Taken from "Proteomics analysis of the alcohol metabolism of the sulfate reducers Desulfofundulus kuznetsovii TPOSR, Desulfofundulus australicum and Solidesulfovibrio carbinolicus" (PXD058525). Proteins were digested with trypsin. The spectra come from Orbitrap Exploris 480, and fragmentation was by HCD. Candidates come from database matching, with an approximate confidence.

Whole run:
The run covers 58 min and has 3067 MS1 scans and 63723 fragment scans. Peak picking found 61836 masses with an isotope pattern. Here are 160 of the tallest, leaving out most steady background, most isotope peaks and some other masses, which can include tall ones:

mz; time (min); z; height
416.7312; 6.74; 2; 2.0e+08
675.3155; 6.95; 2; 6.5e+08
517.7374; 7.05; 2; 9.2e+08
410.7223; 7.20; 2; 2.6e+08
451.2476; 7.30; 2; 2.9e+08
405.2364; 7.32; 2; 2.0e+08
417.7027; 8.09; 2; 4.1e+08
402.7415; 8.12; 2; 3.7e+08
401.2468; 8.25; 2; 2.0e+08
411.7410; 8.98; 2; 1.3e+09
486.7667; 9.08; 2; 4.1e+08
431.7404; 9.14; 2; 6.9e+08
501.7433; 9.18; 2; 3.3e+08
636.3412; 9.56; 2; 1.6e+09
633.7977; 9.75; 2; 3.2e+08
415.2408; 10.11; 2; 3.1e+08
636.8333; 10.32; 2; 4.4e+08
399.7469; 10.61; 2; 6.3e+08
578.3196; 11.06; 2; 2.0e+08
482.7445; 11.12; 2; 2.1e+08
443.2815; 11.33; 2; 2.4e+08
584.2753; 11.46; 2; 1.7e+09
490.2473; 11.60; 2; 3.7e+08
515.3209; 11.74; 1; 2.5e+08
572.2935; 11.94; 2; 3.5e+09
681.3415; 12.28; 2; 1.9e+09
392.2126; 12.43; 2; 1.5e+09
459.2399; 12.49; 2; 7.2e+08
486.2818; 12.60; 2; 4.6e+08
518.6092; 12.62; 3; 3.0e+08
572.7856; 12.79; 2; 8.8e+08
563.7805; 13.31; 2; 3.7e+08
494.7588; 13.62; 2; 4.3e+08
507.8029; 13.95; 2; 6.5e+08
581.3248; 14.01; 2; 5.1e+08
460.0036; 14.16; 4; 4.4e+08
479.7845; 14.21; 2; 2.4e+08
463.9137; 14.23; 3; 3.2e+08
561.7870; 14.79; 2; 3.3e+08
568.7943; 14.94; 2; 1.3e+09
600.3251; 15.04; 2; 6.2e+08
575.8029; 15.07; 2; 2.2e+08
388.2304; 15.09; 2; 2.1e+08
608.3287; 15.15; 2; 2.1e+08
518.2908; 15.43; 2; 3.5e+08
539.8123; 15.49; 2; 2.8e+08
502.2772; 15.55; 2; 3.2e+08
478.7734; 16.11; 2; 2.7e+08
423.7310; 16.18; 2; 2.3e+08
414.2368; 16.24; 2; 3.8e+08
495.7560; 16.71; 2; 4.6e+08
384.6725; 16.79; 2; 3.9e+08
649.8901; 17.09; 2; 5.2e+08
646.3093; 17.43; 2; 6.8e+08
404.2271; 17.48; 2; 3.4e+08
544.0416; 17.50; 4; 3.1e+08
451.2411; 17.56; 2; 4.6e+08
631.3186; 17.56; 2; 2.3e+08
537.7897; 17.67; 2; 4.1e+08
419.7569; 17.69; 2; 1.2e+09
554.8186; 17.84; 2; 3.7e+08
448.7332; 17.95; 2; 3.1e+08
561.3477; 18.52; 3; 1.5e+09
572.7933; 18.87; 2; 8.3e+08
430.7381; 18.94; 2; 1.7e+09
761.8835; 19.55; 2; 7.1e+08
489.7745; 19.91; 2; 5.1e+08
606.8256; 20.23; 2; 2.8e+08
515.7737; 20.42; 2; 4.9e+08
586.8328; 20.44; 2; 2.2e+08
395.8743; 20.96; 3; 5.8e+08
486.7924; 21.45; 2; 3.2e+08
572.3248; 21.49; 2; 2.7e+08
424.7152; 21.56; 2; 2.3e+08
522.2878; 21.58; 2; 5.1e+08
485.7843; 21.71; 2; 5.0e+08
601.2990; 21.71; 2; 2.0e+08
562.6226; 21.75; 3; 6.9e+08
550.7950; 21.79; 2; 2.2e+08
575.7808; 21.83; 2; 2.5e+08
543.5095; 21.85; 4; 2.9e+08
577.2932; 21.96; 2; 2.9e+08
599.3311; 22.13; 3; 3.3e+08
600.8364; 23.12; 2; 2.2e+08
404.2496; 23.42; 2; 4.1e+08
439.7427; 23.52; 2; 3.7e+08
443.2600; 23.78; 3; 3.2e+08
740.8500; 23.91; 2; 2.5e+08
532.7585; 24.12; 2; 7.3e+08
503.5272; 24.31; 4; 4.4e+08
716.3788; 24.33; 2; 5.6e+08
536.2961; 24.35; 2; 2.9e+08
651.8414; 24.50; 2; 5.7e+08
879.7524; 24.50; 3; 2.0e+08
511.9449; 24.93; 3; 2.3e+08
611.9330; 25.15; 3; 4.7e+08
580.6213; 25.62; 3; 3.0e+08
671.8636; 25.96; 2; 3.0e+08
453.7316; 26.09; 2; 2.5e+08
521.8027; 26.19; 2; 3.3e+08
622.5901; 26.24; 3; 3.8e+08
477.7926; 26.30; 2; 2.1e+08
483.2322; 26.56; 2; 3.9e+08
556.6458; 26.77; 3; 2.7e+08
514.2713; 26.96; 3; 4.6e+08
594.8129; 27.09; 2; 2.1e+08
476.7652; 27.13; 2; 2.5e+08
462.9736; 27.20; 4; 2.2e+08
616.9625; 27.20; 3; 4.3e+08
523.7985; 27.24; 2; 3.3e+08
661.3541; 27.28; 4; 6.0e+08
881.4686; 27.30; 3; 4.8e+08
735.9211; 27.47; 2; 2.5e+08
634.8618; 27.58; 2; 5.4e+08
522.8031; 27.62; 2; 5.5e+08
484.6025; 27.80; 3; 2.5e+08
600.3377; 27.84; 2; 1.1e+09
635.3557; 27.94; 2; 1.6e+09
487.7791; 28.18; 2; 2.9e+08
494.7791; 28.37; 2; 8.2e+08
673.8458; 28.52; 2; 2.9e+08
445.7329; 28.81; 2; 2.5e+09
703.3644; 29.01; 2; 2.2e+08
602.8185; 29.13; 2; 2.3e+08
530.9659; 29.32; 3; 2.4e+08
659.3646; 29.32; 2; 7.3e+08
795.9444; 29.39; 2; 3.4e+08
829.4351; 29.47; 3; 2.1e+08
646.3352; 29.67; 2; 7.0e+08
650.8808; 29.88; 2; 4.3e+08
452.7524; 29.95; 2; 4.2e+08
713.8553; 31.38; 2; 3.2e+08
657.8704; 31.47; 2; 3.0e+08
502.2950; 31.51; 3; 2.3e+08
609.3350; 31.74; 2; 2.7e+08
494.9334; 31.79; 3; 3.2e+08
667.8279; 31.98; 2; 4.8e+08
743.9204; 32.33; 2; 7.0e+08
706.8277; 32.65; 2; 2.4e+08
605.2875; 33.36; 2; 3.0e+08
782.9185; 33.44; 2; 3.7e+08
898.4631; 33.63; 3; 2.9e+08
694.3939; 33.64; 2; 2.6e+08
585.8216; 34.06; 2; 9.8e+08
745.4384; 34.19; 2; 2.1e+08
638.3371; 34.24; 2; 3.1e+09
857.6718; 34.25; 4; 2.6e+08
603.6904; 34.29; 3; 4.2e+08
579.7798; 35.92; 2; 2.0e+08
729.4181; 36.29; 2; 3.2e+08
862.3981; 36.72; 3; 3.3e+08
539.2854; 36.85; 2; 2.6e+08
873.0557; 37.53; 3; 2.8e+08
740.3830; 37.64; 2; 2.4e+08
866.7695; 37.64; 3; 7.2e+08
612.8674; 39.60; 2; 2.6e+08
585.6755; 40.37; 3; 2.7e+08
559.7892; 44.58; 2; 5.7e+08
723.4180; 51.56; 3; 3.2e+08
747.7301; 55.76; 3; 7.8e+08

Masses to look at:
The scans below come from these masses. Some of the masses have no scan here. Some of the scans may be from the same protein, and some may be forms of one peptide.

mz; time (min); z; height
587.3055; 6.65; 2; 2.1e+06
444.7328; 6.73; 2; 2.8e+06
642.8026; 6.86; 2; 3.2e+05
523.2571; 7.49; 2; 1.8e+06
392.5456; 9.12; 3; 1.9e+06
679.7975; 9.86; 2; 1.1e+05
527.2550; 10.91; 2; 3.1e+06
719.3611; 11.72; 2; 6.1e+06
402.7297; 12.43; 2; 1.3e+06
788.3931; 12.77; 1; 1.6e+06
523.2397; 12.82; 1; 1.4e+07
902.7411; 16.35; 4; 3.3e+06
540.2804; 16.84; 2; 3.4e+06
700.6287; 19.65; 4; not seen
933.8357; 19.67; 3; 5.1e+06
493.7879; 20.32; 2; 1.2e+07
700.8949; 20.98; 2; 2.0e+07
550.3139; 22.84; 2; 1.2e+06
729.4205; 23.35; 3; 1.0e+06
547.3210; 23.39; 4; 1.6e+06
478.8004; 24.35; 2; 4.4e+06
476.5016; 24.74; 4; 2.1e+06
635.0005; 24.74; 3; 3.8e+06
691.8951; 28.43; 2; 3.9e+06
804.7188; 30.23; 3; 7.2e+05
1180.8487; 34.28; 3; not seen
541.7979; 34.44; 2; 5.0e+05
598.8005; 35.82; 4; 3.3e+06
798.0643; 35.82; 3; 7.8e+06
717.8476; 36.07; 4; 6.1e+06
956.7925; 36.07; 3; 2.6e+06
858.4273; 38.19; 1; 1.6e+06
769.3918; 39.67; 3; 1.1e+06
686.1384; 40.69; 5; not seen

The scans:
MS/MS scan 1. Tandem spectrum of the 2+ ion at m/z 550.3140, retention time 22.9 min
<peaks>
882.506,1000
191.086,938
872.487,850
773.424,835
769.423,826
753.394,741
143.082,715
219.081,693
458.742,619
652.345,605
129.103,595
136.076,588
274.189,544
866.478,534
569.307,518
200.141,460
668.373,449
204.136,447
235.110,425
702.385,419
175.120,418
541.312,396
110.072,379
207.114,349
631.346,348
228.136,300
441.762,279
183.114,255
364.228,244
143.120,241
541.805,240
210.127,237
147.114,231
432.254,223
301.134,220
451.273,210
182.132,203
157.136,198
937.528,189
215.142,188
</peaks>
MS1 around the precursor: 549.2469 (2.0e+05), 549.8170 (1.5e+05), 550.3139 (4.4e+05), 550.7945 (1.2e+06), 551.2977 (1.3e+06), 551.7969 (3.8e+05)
Peak annotations:
175.12 y1
274.19 y2
631.35 y5
702.39 y6
773.42 y7
872.49 y8
228.14 b2
210.13 b2-H2O
451.27 b5-H2O
200.14 a2
541.31 precursor-H2O²⁺
541.81 precursor-NH3²⁺
Top hit: QVVAAIEDVR
Confidence in the match: very high
Likely co-fragmented peptide: SMLTVHIDGK, 2+, precursor 550.80. Ions: y1 147.11, y2 204.14, b2 219.08, y5 569.31, y6 668.37, y7 769.42, y8 882.51

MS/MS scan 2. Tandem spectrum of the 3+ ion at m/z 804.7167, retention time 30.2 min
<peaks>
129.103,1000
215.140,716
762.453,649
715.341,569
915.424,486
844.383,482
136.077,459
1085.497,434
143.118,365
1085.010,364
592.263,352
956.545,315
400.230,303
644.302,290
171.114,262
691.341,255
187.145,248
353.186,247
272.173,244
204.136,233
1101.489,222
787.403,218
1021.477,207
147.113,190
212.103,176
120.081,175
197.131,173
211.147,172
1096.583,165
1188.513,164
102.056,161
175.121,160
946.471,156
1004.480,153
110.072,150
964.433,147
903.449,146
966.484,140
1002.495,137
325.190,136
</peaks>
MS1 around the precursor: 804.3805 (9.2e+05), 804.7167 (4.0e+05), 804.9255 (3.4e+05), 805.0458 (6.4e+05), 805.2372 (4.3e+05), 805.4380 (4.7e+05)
Peak annotations:
175.12 y1
272.17 y2
400.23 y3
644.30 y5
715.34 y6
844.38 y7
915.42 y8
1101.49 y10
1188.51 y11
964.43 y17²⁺
1085.01 y20²⁺
353.19 b4-H2O
102.06 a1
215.14 a2
143.12 int LG-CO
171.11 int LG
110.07 H immonium
Top hit: ELGALIEHMQTSGEAEAEDQPR at M+1
Confidence in the match: very high

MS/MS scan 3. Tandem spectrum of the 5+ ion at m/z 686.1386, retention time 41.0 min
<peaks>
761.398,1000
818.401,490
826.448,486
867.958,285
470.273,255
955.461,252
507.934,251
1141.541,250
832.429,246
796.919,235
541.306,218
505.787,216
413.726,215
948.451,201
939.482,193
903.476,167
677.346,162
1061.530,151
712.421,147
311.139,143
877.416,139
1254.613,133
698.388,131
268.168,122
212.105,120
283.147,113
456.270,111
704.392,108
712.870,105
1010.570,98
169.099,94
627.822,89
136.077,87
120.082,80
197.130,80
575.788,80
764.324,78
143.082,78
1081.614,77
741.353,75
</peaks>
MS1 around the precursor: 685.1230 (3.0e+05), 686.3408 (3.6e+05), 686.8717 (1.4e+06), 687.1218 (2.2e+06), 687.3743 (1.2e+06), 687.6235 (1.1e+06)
Peak annotations: no assignments
Top hit: unknown
Some peaks fit a peptide that may have been co-isolated: IRELADQLAAAAPAVIWHPGWMTAR, 4+, precursor 686.87. Ions: b6 698.39, y7 818.40, y8 955.46, b9 1010.57, y9 1141.54, y10 1254.61

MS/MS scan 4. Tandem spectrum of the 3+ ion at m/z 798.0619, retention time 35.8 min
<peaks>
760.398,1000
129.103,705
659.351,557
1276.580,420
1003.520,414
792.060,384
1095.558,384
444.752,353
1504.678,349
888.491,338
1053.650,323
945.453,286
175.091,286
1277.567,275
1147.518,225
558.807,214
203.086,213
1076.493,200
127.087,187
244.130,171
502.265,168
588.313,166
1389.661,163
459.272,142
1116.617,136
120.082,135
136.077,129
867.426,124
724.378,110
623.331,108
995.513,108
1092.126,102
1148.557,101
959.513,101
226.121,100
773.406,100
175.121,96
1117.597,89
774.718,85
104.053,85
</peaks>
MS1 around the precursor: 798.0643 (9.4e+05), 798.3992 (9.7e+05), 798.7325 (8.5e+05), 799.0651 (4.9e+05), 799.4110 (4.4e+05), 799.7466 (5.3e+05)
Peak annotations:
175.12 y1
459.27 y4
588.31 y5
659.35 y6
760.40 y7
888.49 y8
444.75 y8²⁺
1003.52 y9
502.27 y9²⁺
1116.62 y10
558.81 y10²⁺
623.33 y11²⁺
724.38 y13²⁺
995.51 y18²⁺
1095.56 y20²⁺
203.09 b2
773.41 b7
945.45 b9
1076.49 b10
1147.52 b11
1276.58 b12
1389.66 b13
1504.68 b14
867.43 b16²⁺
175.09 a2
792.06 precursor-H2O³⁺
244.13 int DK
104.05 M immonium
Top hit: AMAETLRGDMAELDKTAENIGR
Confidence in the match: very high

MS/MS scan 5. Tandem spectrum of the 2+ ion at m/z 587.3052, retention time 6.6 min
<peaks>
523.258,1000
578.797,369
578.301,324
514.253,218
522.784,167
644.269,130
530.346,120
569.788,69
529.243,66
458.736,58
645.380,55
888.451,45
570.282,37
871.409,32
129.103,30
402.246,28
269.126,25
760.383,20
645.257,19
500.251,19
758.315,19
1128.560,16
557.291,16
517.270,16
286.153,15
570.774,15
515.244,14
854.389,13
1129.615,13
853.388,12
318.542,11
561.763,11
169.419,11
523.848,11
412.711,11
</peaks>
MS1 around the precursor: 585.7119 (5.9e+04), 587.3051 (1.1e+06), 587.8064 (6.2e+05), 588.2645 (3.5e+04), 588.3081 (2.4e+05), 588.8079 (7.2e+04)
Peak annotations:
530.35 y4
645.38 y5
888.45 y7
522.78 y8²⁺
286.15 b2
529.24 b4
644.27 b5
758.32 b6
871.41 b7
514.25 b8²⁺
129.10 y1-H2O
269.13 b2-NH3
853.39 b7-H2O
578.30 precursor-H2O²⁺
578.80 precursor-NH3²⁺
Top hit: ERQDDNLRK
Confidence in the match: very high

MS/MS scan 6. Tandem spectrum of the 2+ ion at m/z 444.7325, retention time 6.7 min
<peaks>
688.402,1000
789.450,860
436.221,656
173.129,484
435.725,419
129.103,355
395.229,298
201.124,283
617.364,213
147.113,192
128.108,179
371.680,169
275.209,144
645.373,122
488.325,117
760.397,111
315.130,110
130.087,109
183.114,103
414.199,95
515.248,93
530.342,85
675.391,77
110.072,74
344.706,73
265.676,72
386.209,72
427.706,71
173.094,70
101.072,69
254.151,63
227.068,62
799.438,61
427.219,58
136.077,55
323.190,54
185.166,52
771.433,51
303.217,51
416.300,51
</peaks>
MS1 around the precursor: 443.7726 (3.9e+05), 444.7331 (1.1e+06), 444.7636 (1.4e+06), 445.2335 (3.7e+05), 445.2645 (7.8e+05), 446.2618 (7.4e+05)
Compared with scan 5, the neutral mass is about 285.15 Da lighter. Shared peaks include scan 5's y4 and y5. Moved by the same mass, divided by the ion's charge: that scan's b8²⁺ to 371.68 (b6²⁺ here).
Peak annotations:
147.11 y1
303.22 y2
416.30 y3
530.34 y4
265.68 y4²⁺
645.37 y5
323.19 y5²⁺
760.40 y6
371.68 b6²⁺
129.10 y1-H2O
130.09 y1-NH3
227.07 b2-NH3
101.07 a1
435.73 precursor-H2O²⁺
436.22 precursor-NH3²⁺
Top hit: QDDNLRK
Confidence in the match: very high
Likely co-fragmented peptide: VTAENVKK, 2+, precursor 444.76. Ions: b2 201.12, y2 275.21, y4 488.33, b5 515.25, y5 617.36, y6 688.40, y7 789.45

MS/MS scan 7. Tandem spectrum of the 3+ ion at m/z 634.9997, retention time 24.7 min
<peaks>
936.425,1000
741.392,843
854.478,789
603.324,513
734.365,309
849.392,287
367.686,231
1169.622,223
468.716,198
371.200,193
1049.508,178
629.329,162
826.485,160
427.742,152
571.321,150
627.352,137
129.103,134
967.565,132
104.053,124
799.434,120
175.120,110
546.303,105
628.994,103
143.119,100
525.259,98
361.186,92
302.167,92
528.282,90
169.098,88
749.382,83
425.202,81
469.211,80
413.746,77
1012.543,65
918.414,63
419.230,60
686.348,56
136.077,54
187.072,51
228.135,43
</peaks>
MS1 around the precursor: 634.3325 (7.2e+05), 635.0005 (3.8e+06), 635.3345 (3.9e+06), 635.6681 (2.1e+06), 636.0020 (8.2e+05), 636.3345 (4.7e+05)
Peak annotations:
175.12 y1
361.19 y3
546.30 y5
603.32 y6
302.17 y6²⁺
734.37 y7
367.69 y7²⁺
849.39 y8
425.20 y8²⁺
936.43 y9
468.72 y9²⁺
1049.51 y10
525.26 y10²⁺
528.28 b4
627.35 b5
741.39 b6
371.20 b6²⁺
854.48 b7
427.74 b7²⁺
967.57 b8
1169.62 b10
918.41 y9-H2O
419.23 b7-NH3²⁺
826.49 a7
628.99 precursor-H2O³⁺
629.33 precursor-NH3³⁺
187.07 int GE
228.14 int NL
104.05 M immonium
Top hit: LREEVNLLSDMGGKGER
Confidence in the match: very high

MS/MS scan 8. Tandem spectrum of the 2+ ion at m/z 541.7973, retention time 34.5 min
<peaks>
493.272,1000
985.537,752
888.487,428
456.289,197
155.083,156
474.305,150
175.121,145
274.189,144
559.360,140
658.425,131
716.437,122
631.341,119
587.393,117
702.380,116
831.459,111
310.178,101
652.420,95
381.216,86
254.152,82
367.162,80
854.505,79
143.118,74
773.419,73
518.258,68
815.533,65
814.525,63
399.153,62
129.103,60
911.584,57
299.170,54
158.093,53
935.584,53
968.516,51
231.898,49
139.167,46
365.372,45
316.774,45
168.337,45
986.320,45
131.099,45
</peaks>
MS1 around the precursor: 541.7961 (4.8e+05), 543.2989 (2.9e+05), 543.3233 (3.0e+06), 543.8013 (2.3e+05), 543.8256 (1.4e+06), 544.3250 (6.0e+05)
Relative to scan 1, this peptide measures about 17.03 Da lighter. Shared peaks include that scan's y1, y2, y5, y6 and y7.
Peak annotations:
175.12 y1
274.19 y2
518.26 y4
631.34 y5
702.38 y6
773.42 y7
310.18 b3
381.22 b4
158.09 y1-NH3
Top hit: (-17.03)-QVVAAIEDVR
Confidence in the match: very high

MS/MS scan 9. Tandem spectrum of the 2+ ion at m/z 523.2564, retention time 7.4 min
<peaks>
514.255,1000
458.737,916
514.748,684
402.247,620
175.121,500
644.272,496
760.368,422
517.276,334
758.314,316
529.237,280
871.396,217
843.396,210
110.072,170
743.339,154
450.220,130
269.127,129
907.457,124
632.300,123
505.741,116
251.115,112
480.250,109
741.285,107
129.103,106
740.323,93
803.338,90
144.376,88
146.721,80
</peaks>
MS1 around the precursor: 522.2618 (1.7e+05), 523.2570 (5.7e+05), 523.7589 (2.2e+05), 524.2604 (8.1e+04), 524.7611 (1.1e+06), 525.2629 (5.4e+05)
Against scan 5, the neutral mass is about 128.10 Da lighter. Shared peaks include scan 5's b4, b5, b6 and b7. Moved by the same mass, divided by the ion's charge: scan 5's y4 to 402.25 (y3 here), y5 to 517.28 (y4 here), y7 to 760.37 (y6 here), y8²⁺ to 458.74 (y7²⁺ here).
Peak annotations:
175.12 y1
402.25 y3
517.28 y4
632.30 y5
760.37 y6
458.74 y7²⁺
529.24 b4
644.27 b5
758.31 b6
871.40 b7
743.34 y6-NH3
450.22 y7-NH3²⁺
269.13 b2-NH3
741.29 b6-NH3
843.40 a7
514.26 precursor-H2O²⁺
514.75 precursor-NH3²⁺
Top hit: ERQDDNLR
Confidence in the match: very high

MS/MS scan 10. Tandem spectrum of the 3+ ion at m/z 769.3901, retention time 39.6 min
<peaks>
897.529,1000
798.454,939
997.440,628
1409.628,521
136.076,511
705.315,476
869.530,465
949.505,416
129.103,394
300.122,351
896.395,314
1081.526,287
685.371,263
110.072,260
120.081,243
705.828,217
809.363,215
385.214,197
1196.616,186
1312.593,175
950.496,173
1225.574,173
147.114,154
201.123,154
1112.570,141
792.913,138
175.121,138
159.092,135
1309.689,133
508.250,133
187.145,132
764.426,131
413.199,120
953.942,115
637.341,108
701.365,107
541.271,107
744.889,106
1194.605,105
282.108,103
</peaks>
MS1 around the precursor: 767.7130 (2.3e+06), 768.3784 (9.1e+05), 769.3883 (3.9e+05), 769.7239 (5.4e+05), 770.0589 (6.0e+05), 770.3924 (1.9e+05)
Peak annotations:
175.12 y1
508.25 y4
809.36 y6
896.40 y7
997.44 y8
1225.57 y10
1312.59 y11
1409.63 y12
705.32 y12²⁺
685.37 b7
798.45 b8
897.53 b9
1196.62 b12
1309.69 b13
869.53 a9
282.11 int PSD-H2O
300.12 int PSD
120.08 F immonium
159.09 W immonium
Top hit: SRLEAAGLVPSDITSWDDFAR
Confidence in the match: very high

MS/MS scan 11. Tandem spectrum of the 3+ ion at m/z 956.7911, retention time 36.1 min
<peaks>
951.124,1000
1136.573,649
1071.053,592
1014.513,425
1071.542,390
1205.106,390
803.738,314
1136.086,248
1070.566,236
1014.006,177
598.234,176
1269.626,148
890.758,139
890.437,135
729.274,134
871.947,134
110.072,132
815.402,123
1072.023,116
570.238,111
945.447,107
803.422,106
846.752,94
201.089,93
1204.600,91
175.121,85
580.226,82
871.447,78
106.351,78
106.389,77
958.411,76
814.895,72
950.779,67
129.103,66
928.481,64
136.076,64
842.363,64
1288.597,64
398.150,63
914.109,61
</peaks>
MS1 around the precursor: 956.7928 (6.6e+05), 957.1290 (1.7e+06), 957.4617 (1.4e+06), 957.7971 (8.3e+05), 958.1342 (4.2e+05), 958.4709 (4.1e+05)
Peak annotations:
175.12 y1
814.90 y14²⁺
871.45 y15²⁺
1014.01 y18²⁺
1070.57 y19²⁺
1136.09 y20²⁺
1204.60 y21²⁺
201.09 b2
598.23 b5
729.27 b6
842.36 b7
580.23 b5-H2O
570.24 a5
950.78 precursor-H2O³⁺
951.12 precursor-NH3³⁺
398.15 int MEH
110.07 H immonium
815.40 y14²⁺ isotope
871.95 y15²⁺ isotope
1014.51 y18²⁺ isotope
Top hit: EAMEHMLDGILGQRPEFEISGHSER
Confidence in the match: high

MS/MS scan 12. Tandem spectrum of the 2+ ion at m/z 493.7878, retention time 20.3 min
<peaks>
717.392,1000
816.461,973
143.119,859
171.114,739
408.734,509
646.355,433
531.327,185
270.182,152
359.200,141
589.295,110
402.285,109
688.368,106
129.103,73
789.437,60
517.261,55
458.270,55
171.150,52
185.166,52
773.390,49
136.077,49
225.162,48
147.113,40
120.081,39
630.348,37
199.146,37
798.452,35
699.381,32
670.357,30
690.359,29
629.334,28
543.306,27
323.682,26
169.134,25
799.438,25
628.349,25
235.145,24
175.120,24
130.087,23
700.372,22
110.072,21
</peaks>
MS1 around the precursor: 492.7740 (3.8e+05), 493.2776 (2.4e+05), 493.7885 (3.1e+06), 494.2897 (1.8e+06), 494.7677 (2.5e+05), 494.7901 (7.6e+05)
Peak annotations:
147.11 y1
402.29 y3
531.33 y4
646.36 y5
323.68 y5²⁺
717.39 y6
359.20 y6²⁺
816.46 y7
408.73 y7²⁺
458.27 y8²⁺
171.11 b2
270.18 b3
129.10 y1-H2O
130.09 y1-NH3
628.35 y5-H2O
629.33 y5-NH3
699.38 y6-H2O
700.37 y6-NH3
798.45 y7-H2O
799.44 y7-NH3
143.12 a2
171.15 int VV-CO
199.15 int VV
Top hit: AVVADEVRK
Confidence in the match: very high

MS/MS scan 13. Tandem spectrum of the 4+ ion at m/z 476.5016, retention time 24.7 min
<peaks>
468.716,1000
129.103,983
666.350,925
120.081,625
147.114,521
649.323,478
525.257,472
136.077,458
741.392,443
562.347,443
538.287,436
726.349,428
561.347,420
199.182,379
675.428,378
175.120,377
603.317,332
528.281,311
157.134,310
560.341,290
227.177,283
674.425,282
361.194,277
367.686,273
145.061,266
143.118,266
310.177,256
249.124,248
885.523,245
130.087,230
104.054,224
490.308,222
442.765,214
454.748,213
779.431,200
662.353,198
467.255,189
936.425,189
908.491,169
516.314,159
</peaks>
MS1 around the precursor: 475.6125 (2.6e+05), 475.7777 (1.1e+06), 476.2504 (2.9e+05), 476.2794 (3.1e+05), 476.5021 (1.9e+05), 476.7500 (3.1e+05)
The same neutral mass as scan 7, at another charge and at about the same time. Recurring here: that scan's b4, b6, y1, y7²⁺, y9, y9²⁺ and y10²⁺.
Peak annotations:
175.12 y1
367.69 y7²⁺
936.43 y9
468.72 y9²⁺
525.26 y10²⁺
528.28 b4
741.39 b6
104.05 M immonium
Top hit: LREEVNLLSDMGGKGER
Confidence in the match: high

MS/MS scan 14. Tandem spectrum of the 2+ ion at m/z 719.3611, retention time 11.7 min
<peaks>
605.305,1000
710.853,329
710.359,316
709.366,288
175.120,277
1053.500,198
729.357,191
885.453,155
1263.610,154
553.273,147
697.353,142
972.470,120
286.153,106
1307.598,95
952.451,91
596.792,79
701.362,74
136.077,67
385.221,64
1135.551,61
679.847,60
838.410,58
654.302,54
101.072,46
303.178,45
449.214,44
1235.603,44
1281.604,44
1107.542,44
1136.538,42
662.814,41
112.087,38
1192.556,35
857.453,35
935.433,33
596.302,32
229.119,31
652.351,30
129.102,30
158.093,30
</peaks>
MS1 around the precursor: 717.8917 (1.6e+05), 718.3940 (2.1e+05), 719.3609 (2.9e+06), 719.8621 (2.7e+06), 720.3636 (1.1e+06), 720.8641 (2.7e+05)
Peak annotations:
175.12 y1
303.18 y2
553.27 y4
652.35 y5
709.37 y6
838.41 y7
952.45 y8
1053.50 y9
605.31 y10²⁺
662.81 y11²⁺
229.12 b2
385.22 b3
729.36 b6
885.45 b8
972.47 b9
1135.55 b10
1263.61 b11
158.09 y1-NH3
286.15 y2-NH3
449.21 y3-NH3
935.43 y8-NH3
596.30 y10-H2O²⁺
596.79 y10-NH3²⁺
1307.60 y11-NH3
654.30 y11-NH3²⁺
701.36 a6
857.45 a8
1107.54 a10
1235.60 a11
710.36 precursor-H2O²⁺
710.85 precursor-NH3²⁺
101.07 Q immonium
112.09 R-NH3 immonium
136.08 Y immonium
Top hit: IDRTNEGVSYQR
Confidence in the match: very high

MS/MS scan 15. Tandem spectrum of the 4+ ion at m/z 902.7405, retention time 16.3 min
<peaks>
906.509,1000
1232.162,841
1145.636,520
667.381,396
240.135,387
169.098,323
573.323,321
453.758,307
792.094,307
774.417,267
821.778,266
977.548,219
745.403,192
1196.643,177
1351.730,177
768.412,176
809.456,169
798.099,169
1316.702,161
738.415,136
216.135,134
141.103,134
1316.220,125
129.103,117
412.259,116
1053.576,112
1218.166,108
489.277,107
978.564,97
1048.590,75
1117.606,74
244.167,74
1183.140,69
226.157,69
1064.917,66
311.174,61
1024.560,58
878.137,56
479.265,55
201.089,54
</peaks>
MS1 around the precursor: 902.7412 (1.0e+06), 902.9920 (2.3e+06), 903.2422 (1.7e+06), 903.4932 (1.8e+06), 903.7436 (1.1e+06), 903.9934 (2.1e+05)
Peak annotations:
244.17 y2
412.26 y4
667.38 y7
738.42 y8
1048.59 y12
1064.92 y34³⁺
201.09 b2
809.46 b8
906.51 b9
453.76 b9²⁺
977.55 b10
489.28 b10²⁺
1145.64 b12
573.32 b12²⁺
1053.58 b21²⁺
1117.61 b22²⁺
745.40 b22³⁺
774.42 b23³⁺
1196.64 b24²⁺
798.10 b24³⁺
1232.16 b25²⁺
821.78 b25³⁺
1351.73 b28²⁺
129.10 y1-H2O
226.16 y2-H2O
141.10 int PA-CO
169.10 int PA
216.14 int SK
240.14 int APA
311.17 int AAPA
479.27 int PAAPAA
Top hit: AESKPAPKPAPAPVEDRPAPVQSAAPAAPAAPSAPAPK
Confidence in the match: high

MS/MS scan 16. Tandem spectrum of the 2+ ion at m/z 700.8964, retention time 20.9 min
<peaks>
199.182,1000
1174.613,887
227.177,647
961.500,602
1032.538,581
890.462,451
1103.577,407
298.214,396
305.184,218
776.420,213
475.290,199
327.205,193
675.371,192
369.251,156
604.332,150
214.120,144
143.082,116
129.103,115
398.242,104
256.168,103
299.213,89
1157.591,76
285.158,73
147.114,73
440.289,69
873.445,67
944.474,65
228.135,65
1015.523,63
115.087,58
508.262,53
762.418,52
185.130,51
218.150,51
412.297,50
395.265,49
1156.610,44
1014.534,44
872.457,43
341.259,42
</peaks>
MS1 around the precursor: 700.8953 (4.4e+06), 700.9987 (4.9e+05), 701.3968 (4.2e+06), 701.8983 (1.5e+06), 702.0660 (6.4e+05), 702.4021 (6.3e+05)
Peak annotations:
147.11 y1
218.15 y2
305.18 y3
475.29 y5
604.33 y6
675.37 y7
776.42 y8
890.46 y9
961.50 y10
1032.54 y11
1103.58 y12
1174.61 y13
227.18 b2
298.21 b3
369.25 b4
440.29 b5
129.10 y1-H2O
872.46 y9-H2O
944.47 y10-NH3
1014.53 y11-H2O
508.26 y11-NH3²⁺
1156.61 y13-H2O
1157.59 y13-NH3
199.18 a2
341.26 a4
412.30 a5
115.09 int AA-CO
143.08 int AA
185.13 int IA
214.12 int AAA
256.17 int IAA
285.16 int AAAA
327.21 int IAAA
Top hit: LIAAAANTAEGISAK
Confidence in the match: very high

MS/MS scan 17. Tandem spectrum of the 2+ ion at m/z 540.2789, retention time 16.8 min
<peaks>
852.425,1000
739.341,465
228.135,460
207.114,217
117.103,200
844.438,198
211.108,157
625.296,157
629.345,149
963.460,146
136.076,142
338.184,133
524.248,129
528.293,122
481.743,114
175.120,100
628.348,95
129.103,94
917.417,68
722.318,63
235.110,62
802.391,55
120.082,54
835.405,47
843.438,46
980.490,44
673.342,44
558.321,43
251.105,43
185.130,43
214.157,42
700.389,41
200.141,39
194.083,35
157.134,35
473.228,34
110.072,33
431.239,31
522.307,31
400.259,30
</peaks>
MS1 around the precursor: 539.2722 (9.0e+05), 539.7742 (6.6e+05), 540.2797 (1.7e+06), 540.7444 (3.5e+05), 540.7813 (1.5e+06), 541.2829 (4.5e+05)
Peak annotations:
175.12 y1
338.18 y2
524.25 y4
625.30 y5
739.34 y6
852.43 y7
980.49 y8
228.14 b2
722.32 y6-NH3
835.41 y7-NH3
963.46 y8-NH3
481.74 y8-H2O²⁺
211.11 b2-NH3
200.14 a2
136.08 Y immonium
Top hit: VQINTGEYR
Confidence in the match: very high

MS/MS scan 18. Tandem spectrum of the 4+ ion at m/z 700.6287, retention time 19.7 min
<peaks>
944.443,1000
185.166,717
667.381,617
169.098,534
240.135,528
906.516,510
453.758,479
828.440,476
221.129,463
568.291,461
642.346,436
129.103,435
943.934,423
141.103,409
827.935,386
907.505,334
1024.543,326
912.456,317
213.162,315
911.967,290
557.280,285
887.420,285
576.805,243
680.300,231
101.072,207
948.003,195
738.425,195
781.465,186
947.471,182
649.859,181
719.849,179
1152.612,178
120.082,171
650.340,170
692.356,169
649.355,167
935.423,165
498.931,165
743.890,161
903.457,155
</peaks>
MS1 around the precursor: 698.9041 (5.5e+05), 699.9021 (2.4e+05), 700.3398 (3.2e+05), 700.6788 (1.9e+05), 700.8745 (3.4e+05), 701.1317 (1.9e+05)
Relative to scan 15, this peptide measures about 808.45 Da lighter. The peaks in common include that scan's y7 and y8. Shifted by that mass, divided by the ion's charge: scan 15's b10 to 169.10 (b2 here), b21²⁺ to 649.36 (b13²⁺ here), b25²⁺ to 827.94 (b17²⁺ here).
Peak annotations:
667.38 y7
738.43 y8
906.52 y10
453.76 y10²⁺
169.10 b2
649.36 b13²⁺
827.94 b17²⁺
129.10 y1-H2O
903.46 b19-NH3²⁺
141.10 a2
240.14 int APA
101.07 Q immonium
649.86 b13²⁺ isotope
828.44 b17²⁺ isotope
Top hit: PAPAPVEDRPAPVQSAAPAAPAAPSAPAPK
Confidence in the match: low

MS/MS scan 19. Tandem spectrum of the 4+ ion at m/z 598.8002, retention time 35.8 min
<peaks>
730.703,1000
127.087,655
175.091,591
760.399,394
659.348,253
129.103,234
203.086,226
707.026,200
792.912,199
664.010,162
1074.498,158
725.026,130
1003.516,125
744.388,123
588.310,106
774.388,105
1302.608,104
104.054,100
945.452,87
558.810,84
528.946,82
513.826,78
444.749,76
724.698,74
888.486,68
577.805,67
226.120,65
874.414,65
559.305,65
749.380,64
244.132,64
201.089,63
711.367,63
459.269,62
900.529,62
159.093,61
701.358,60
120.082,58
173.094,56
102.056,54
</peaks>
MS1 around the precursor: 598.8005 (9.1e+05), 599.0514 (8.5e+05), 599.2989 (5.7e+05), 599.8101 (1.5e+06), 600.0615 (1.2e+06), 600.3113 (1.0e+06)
Same neutral mass as scan 4, in a different charge state and at about the same time. The peaks in common include that scan's y4, y5, y6, y7, y8, y8²⁺, y9 and y10²⁺.
Peak annotations:
459.27 y4
588.31 y5
659.35 y6
760.40 y7
888.49 y8
444.75 y8²⁺
1003.52 y9
558.81 y10²⁺
664.01 y18³⁺
707.03 y19³⁺
730.70 y20³⁺
774.39 y21³⁺
203.09 b2
945.45 b9
175.09 a2
173.09 int TA
201.09 int AE
244.13 int DK
102.06 E immonium
104.05 M immonium
Top hit: AMAETLRGDMAELDKTAENIGR
Confidence in the match: very high

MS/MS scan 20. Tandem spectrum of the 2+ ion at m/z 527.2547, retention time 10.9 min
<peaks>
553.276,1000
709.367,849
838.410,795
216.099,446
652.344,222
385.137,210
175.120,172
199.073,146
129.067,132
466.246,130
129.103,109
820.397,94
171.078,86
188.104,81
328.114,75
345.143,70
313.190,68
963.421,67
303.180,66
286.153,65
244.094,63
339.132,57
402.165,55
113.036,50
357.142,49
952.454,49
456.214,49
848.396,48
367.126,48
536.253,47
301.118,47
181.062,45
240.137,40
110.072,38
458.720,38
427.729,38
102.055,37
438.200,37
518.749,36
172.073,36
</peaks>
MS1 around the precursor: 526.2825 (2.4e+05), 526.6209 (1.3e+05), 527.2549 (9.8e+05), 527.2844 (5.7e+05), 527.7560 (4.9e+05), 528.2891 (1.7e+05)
Relative to scan 14, this peptide measures about 384.21 Da lighter. Shared peaks include scan 14's y1, y2, y4, y5, y6, y7 and y8. Shifted by that mass: scan 14's b6 to 345.14 (b3 here).
Peak annotations:
175.12 y1
303.18 y2
466.25 y3
553.28 y4
652.34 y5
709.37 y6
838.41 y7
952.45 y8
216.10 b2
345.14 b3
402.17 b4
286.15 y2-NH3
536.25 y4-NH3
820.40 y7-H2O
199.07 b2-NH3
328.11 b3-NH3
385.14 b4-NH3
188.10 a2
244.09 int NE
301.12 int NEG
102.06 E immonium
Top hit: TNEGVSYQR
Confidence in the match: very high

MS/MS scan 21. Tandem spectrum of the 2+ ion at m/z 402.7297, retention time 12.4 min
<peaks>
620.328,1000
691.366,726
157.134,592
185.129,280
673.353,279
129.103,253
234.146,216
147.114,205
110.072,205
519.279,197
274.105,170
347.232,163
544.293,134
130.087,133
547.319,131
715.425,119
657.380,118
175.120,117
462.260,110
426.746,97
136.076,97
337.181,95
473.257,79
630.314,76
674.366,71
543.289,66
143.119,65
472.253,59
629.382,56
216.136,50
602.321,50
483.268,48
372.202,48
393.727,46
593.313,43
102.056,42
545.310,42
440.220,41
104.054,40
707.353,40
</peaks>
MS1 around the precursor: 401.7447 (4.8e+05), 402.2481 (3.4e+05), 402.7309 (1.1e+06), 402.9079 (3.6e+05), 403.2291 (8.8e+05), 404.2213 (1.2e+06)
Peak annotations:
147.11 y1
234.15 y2
347.23 y3
462.26 y4
519.28 y5
620.33 y6
691.37 y7
185.13 b2
129.10 y1-H2O
130.09 y1-NH3
216.14 y2-H2O
602.32 y6-H2O
673.35 y7-H2O
337.18 y7-H2O²⁺
440.22 b5-H2O
157.13 a2
393.73 precursor-H2O²⁺
274.11 int TGD
Top hit: LATGDLSK
Confidence in the match: very high

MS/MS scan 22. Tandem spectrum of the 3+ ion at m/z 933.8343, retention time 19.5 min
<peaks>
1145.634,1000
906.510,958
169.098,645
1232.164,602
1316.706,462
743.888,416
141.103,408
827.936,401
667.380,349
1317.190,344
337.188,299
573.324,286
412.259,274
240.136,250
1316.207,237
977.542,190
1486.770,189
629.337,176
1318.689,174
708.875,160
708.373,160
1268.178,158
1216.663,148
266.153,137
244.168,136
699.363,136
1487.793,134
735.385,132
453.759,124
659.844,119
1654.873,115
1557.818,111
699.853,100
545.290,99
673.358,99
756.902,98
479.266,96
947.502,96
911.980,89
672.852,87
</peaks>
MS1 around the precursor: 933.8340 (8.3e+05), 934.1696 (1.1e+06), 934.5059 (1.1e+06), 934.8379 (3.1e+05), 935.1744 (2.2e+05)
Against scan 15, the neutral mass is about 808.45 Da lighter. Shared peaks include scan 15's y2, y4 and y7. Shifted by that mass, divided by the ion's charge: that scan's b10 to 169.10 (b2 here), b12 to 337.19 (b4 here), b25²⁺ to 827.94 (b17²⁺ here), b28²⁺ to 947.50 (b20²⁺ here).
Peak annotations:
244.17 y2
412.26 y4
667.38 y7
906.51 y10
453.76 y10²⁺
977.54 y11
1145.63 y13
573.32 y13²⁺
1216.66 y14
1232.16 y26²⁺
1316.21 y28²⁺
169.10 b2
266.15 b3
337.19 b4
756.90 b15²⁺
1654.87 b17
827.94 b17²⁺
911.98 b19²⁺
947.50 b20²⁺
1318.69 b29-NH3²⁺
141.10 a2
240.14 int APA
479.27 int PAAPAA
1316.71 y28²⁺ isotope
Top hit: PAPAPVEDRPAPVQSAAPAAPAAPSAPAPK
Confidence in the match: high

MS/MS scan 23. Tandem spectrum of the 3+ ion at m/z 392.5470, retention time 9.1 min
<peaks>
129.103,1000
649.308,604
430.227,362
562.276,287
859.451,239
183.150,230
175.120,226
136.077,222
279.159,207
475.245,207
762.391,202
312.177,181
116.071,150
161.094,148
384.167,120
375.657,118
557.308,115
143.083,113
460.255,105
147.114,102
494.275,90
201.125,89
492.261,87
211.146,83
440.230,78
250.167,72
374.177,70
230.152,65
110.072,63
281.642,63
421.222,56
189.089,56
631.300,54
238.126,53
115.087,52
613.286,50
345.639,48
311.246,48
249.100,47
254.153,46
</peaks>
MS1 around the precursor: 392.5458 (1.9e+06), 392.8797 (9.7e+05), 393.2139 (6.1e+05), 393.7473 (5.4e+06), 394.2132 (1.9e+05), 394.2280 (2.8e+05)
Peak annotations:
175.12 y1
312.18 y2
475.25 y3
238.13 y3²⁺
562.28 y4
281.64 y4²⁺
649.31 y5
762.39 y6
859.45 y7
430.23 y7²⁺
494.28 y8²⁺
189.09 b2
631.30 y5-H2O
421.22 y7-H2O²⁺
161.09 a2
183.15 int PL-CO
201.13 int LS
211.15 int PL
230.15 int TK
110.07 H immonium
136.08 Y immonium
Top hit: STKPLSSYHR
Confidence in the match: very high

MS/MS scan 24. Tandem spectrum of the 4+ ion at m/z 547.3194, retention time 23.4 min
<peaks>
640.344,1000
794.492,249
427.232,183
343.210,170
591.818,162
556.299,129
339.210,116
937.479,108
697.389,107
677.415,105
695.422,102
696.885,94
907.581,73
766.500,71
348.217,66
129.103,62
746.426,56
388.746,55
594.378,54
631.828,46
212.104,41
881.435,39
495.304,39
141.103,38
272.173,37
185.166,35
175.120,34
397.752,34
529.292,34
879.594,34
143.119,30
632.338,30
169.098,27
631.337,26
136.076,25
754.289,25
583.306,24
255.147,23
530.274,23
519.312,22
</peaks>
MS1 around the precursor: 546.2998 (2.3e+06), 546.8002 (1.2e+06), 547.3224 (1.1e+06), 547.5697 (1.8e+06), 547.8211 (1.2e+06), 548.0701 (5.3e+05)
Peak annotations:
175.12 y1
272.17 y2
343.21 y3
556.30 y10²⁺
591.82 y11²⁺
640.34 y12²⁺
427.23 y12³⁺
696.89 y13²⁺
746.43 y14²⁺
495.30 b4
594.38 b5
695.42 b6
348.22 b6²⁺
794.49 b7
397.75 b7²⁺
907.58 b8
255.15 y2-NH3
583.31 y11-NH3²⁺
631.34 y12-H2O²⁺
631.83 y12-NH3²⁺
677.42 b6-H2O
339.21 b6-H2O²⁺
388.75 b7-H2O²⁺
766.50 a7
141.10 int PA-CO
169.10 int PA
697.39 y13²⁺ isotope
Top hit: LRPQVTVLPAGETIRPDAPR
Confidence in the match: very high

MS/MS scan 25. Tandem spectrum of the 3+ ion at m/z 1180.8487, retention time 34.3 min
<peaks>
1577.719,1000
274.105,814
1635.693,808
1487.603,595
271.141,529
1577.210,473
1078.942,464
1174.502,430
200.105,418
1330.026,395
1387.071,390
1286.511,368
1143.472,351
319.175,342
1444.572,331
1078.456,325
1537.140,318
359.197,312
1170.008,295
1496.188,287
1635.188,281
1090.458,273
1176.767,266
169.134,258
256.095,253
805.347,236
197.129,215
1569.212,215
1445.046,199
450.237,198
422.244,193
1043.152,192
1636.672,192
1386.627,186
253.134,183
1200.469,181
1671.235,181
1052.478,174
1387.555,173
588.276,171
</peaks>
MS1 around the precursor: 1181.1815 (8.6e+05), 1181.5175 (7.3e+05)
Peak annotations:
319.18 y3
805.35 y8
588.28 y11²⁺
1078.46 y19²⁺
1200.47 y21²⁺
1286.51 y23²⁺
1330.03 y24²⁺
1487.60 y27²⁺
1537.14 y28²⁺
1635.19 y30²⁺
1090.46 y30³⁺
200.11 b2
271.14 b3
253.13 b3-H2O
450.24 b5-NH3
1174.50 precursor-H2O³⁺
1635.69 y30²⁺ isotope
Top hit: QAAPVVSDLSGDDEPFEDDFDDVRDQGEGDSGR at M+1
Confidence in the match: high

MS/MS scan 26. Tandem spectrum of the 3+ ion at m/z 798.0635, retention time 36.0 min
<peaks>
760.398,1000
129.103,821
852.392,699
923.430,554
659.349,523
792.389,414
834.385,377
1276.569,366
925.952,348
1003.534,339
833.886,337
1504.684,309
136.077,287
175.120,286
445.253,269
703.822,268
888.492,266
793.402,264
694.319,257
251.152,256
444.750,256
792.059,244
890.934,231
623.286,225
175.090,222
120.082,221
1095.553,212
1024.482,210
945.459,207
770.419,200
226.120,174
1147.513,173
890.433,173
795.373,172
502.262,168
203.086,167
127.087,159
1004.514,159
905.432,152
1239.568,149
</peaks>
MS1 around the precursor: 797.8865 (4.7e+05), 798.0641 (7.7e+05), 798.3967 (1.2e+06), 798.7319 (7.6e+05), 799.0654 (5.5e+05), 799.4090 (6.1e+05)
The same neutral mass as scan 19, at another charge and at about the same time. Shared peaks include scan 19's b2, b9, y6, y7, y8, y8²⁺ and y9.
Peak annotations:
175.12 y1
659.35 y6
760.40 y7
888.49 y8
444.75 y8²⁺
1003.53 y9
502.26 y9²⁺
1095.55 y20²⁺
203.09 b2
945.46 b9
1147.51 b11
1276.57 b12
1504.68 b14
1024.48 b19²⁺
175.09 a2
792.06 precursor-H2O³⁺
792.39 precursor-NH3³⁺
445.25 y8²⁺ isotope
Top hit: AMAETLRGDMAELDKTAENIGR
Confidence in the match: high

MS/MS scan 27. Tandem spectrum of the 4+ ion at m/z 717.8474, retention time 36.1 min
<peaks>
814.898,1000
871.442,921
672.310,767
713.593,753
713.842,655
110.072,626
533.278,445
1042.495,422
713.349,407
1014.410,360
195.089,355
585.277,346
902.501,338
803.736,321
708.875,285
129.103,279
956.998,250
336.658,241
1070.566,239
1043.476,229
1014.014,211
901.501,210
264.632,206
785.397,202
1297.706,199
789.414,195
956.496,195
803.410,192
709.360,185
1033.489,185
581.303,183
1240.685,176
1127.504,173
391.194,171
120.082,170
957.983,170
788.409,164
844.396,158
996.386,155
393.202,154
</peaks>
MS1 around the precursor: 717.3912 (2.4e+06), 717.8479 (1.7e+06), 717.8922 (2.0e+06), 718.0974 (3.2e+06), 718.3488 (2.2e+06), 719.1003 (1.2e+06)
Same neutral mass as scan 11, at another charge and at about the same time. The peaks in common include that scan's y14²⁺, y15²⁺, y18²⁺ and y19²⁺.
Peak annotations:
391.19 y3
264.63 y4²⁺
585.28 y5
672.31 y6
336.66 y6²⁺
785.40 y7
393.20 y7²⁺
814.90 y14²⁺
871.44 y15²⁺
581.30 y15³⁺
956.50 y17²⁺
1014.01 y18²⁺
1070.57 y19²⁺
803.41 y21³⁺
1014.41 b9
1127.50 b10
1042.50 b18²⁺
713.84 y12-NH3²⁺
996.39 b9-H2O
1033.49 b18-H2O²⁺
713.35 precursor-H2O⁴⁺
713.59 precursor-NH3⁴⁺
195.09 int GH
110.07 H immonium
120.08 F immonium
957.00 y17²⁺ isotope
Top hit: EAMEHMLDGILGQRPEFEISGHSER
Confidence in the match: high

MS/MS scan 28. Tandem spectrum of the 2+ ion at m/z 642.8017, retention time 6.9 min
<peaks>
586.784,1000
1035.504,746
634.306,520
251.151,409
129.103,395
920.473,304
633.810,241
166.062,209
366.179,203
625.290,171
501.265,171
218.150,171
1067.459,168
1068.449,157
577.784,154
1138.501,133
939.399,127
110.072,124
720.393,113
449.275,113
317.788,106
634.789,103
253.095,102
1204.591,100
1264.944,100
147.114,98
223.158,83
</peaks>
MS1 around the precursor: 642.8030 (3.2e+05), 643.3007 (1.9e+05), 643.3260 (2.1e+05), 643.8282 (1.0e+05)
Peak annotations:
147.11 y1
218.15 y2
501.27 y9²⁺
939.40 b9
1067.46 b10
1138.50 b11
129.10 y1-H2O
Top hit: (-17.03)-QGDAQRNEGQAK
Confidence in the match: moderate

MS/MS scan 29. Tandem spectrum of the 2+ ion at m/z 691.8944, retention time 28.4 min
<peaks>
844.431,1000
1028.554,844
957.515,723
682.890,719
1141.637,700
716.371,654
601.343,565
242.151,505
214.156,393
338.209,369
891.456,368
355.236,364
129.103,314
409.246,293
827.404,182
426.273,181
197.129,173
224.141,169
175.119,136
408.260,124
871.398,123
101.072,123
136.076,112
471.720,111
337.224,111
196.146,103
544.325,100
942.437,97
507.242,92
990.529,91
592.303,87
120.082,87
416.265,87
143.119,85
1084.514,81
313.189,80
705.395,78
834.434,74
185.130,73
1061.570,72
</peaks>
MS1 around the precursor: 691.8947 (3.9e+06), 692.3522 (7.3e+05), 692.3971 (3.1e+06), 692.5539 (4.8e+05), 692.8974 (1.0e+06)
Peak annotations:
175.12 y1
416.27 y4
544.33 y6
601.34 y7
716.37 y8
844.43 y9
957.52 y10
1028.55 y11
1141.64 y12
242.15 b2
355.24 b3
426.27 b4
827.40 y9-NH3
224.14 b2-H2O
337.22 b3-H2O
338.21 b3-NH3
408.26 b4-H2O
409.25 b4-NH3
101.07 a1
214.16 a2
682.89 precursor-H2O²⁺
185.13 int LA
313.19 int ALQ
Top hit: QLLALQDGGAGLAR
Confidence in the match: very high

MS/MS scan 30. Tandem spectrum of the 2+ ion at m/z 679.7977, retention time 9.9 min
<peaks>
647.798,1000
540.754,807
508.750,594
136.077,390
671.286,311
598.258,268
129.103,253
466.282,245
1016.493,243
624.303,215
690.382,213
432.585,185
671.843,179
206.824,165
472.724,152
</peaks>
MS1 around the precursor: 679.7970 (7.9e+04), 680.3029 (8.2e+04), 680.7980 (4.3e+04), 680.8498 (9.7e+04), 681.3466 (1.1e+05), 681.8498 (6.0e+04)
Peak annotations:
624.30 b4
671.29 precursor-NH3²⁺
Top hit: (+42.01)-MFFRNDDESR
Confidence in the match: very low

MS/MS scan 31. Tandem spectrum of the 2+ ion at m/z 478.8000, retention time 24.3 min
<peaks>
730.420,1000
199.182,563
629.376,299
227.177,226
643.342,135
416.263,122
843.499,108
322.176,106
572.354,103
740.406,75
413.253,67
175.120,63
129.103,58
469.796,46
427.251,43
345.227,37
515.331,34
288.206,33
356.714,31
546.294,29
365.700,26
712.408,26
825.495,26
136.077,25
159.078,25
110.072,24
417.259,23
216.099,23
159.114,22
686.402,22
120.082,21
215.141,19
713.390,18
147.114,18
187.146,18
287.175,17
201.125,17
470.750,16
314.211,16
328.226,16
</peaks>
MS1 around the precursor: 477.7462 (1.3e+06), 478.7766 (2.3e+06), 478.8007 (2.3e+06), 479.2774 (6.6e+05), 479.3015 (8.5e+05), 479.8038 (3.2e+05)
Peak annotations:
175.12 y1
288.21 y2
345.23 y3
416.26 y4
515.33 y5
572.35 y6
629.38 y7
730.42 y8
843.50 y9
227.18 b2
328.23 b3
712.41 y8-H2O
713.39 y8-NH3
356.71 y8-H2O²⁺
825.50 y9-H2O
413.25 y9-H2O²⁺
199.18 a2
469.80 precursor-H2O²⁺
159.08 int TG
187.15 int LT-CO
215.14 int LT
216.10 int TGG
Top hit: LLTGGVAGLR
Confidence in the match: very high

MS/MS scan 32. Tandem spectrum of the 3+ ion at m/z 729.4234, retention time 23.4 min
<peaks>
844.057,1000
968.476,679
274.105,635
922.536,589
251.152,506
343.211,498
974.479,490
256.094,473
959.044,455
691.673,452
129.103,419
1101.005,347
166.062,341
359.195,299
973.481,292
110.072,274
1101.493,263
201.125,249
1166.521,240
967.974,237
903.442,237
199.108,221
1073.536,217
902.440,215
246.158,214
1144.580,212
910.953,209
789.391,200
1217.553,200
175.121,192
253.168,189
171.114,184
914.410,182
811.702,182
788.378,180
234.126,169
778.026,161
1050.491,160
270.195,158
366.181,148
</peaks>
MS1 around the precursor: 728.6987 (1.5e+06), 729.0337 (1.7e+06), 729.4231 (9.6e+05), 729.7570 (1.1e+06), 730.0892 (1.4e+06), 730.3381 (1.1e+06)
Peak annotations:
175.12 y1
343.21 y3
959.04 y18²⁺
270.20 b2
922.54 b17²⁺
253.17 b2-NH3
Top hit: LRPQVTVLPAGETIRPDAPR
Confidence in the match: low

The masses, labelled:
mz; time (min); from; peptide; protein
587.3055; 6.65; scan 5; ERQDDNLRK; khpB
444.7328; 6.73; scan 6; QDDNLRK; khpB
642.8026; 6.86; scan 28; (-17.03)-QGDAQRNEGQAK (uncertain); khpB, if the peptide is right
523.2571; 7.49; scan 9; ERQDDNLR; khpB
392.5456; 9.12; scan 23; STKPLSSYHR; khpB
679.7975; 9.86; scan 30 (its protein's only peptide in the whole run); (+42.01)-MFFRNDDESR (only a guess); Uncharacterized protein (A0A4P6HGK8), if the peptide is right (rests on one peptide)
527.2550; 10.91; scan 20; TNEGVSYQR; Chemotaxis protein (A0A4P6HP75)
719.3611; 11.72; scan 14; IDRTNEGVSYQR; Chemotaxis protein (A0A4P6HP75)
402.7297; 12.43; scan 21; LATGDLSK; Phenylacetate--CoA ligase (A0A4P6HPG1)
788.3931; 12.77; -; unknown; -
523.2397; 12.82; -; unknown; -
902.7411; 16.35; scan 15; AESKPAPKPAPAPVEDRPAPVQSAAPAAPAAPSAPAPK; khpB
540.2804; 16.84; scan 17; VQINTGEYR; khpB
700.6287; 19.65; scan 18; PAPAPVEDRPAPVQSAAPAAPAAPSAPAPK (uncertain); khpB, if the peptide is right
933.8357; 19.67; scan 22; PAPAPVEDRPAPVQSAAPAAPAAPSAPAPK; khpB
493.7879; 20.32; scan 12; AVVADEVRK; Chemotaxis protein (A0A4P6HP75)
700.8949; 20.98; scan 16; LIAAAANTAEGISAK; Chemotaxis protein (A0A4P6HP75)
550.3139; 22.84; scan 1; QVVAAIEDVR; Chemotaxis protein (A0A4P6HP75)
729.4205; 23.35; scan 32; LRPQVTVLPAGETIRPDAPR (uncertain); Phenylacetate--CoA ligase (A0A4P6HPG1), if the peptide is right
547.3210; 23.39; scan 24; LRPQVTVLPAGETIRPDAPR; Phenylacetate--CoA ligase (A0A4P6HPG1)
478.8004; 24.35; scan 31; LLTGGVAGLR; Phenylacetate--CoA ligase (A0A4P6HPG1)
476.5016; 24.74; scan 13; LREEVNLLSDMGGKGER; khpB
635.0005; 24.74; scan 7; LREEVNLLSDMGGKGER; khpB
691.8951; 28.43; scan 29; QLLALQDGGAGLAR; Phenylacetate--CoA ligase (A0A4P6HPG1)
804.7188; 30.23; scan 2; ELGALIEHMQTSGEAEAEDQPR at M+1; Chemotaxis protein (A0A4P6HP75)
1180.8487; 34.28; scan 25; QAAPVVSDLSGDDEPFEDDFDDVRDQGEGDSGR at M+1; khpB
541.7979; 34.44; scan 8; (-17.03)-QVVAAIEDVR; Chemotaxis protein (A0A4P6HP75)
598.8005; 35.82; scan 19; AMAETLRGDMAELDKTAENIGR; Chemotaxis protein (A0A4P6HP75)
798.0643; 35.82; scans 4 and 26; AMAETLRGDMAELDKTAENIGR; Chemotaxis protein (A0A4P6HP75)
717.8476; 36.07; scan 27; EAMEHMLDGILGQRPEFEISGHSER; khpB
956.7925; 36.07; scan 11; EAMEHMLDGILGQRPEFEISGHSER; khpB
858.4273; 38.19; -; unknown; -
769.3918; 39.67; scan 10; SRLEAAGLVPSDITSWDDFAR; Phenylacetate--CoA ligase (A0A4P6HPG1)
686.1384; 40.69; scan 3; unknown; -

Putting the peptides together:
- Scans 1, 2, 4, 8, 12, 14, 16, 19, 20 and 26: 7 peptides of Chemotaxis protein (C3Y92_18245, A0A4P6HP75, Solidesulfovibrio carbinolicus). These scans cover residues 586-600, 612-623, 670-701, 735-743 and 859-880 of its 884 residues.
- Scans 5, 6, 7, 9, 11, 13, 15, 17, 22, 23, 25 and 27: 10 peptides of RNA-binding protein KhpB (khpB, A0A4P6HI69, Solidesulfovibrio carbinolicus). These scans cover residues 57-73, 116-153, 162-194, 221-245, 288-305 and 322-331 of its 374 residues. Scans 18 and 28 may belong here too.
- Scans 10, 21, 24, 29 and 31: 5 peptides of Phenylacetate--CoA ligase (C3Y92_15980, A0A4P6HPG1, Solidesulfovibrio carbinolicus). These scans cover residues 46-66, 74-97, 299-306 and 395-414 of its 422 residues. Scan 32 may belong here too.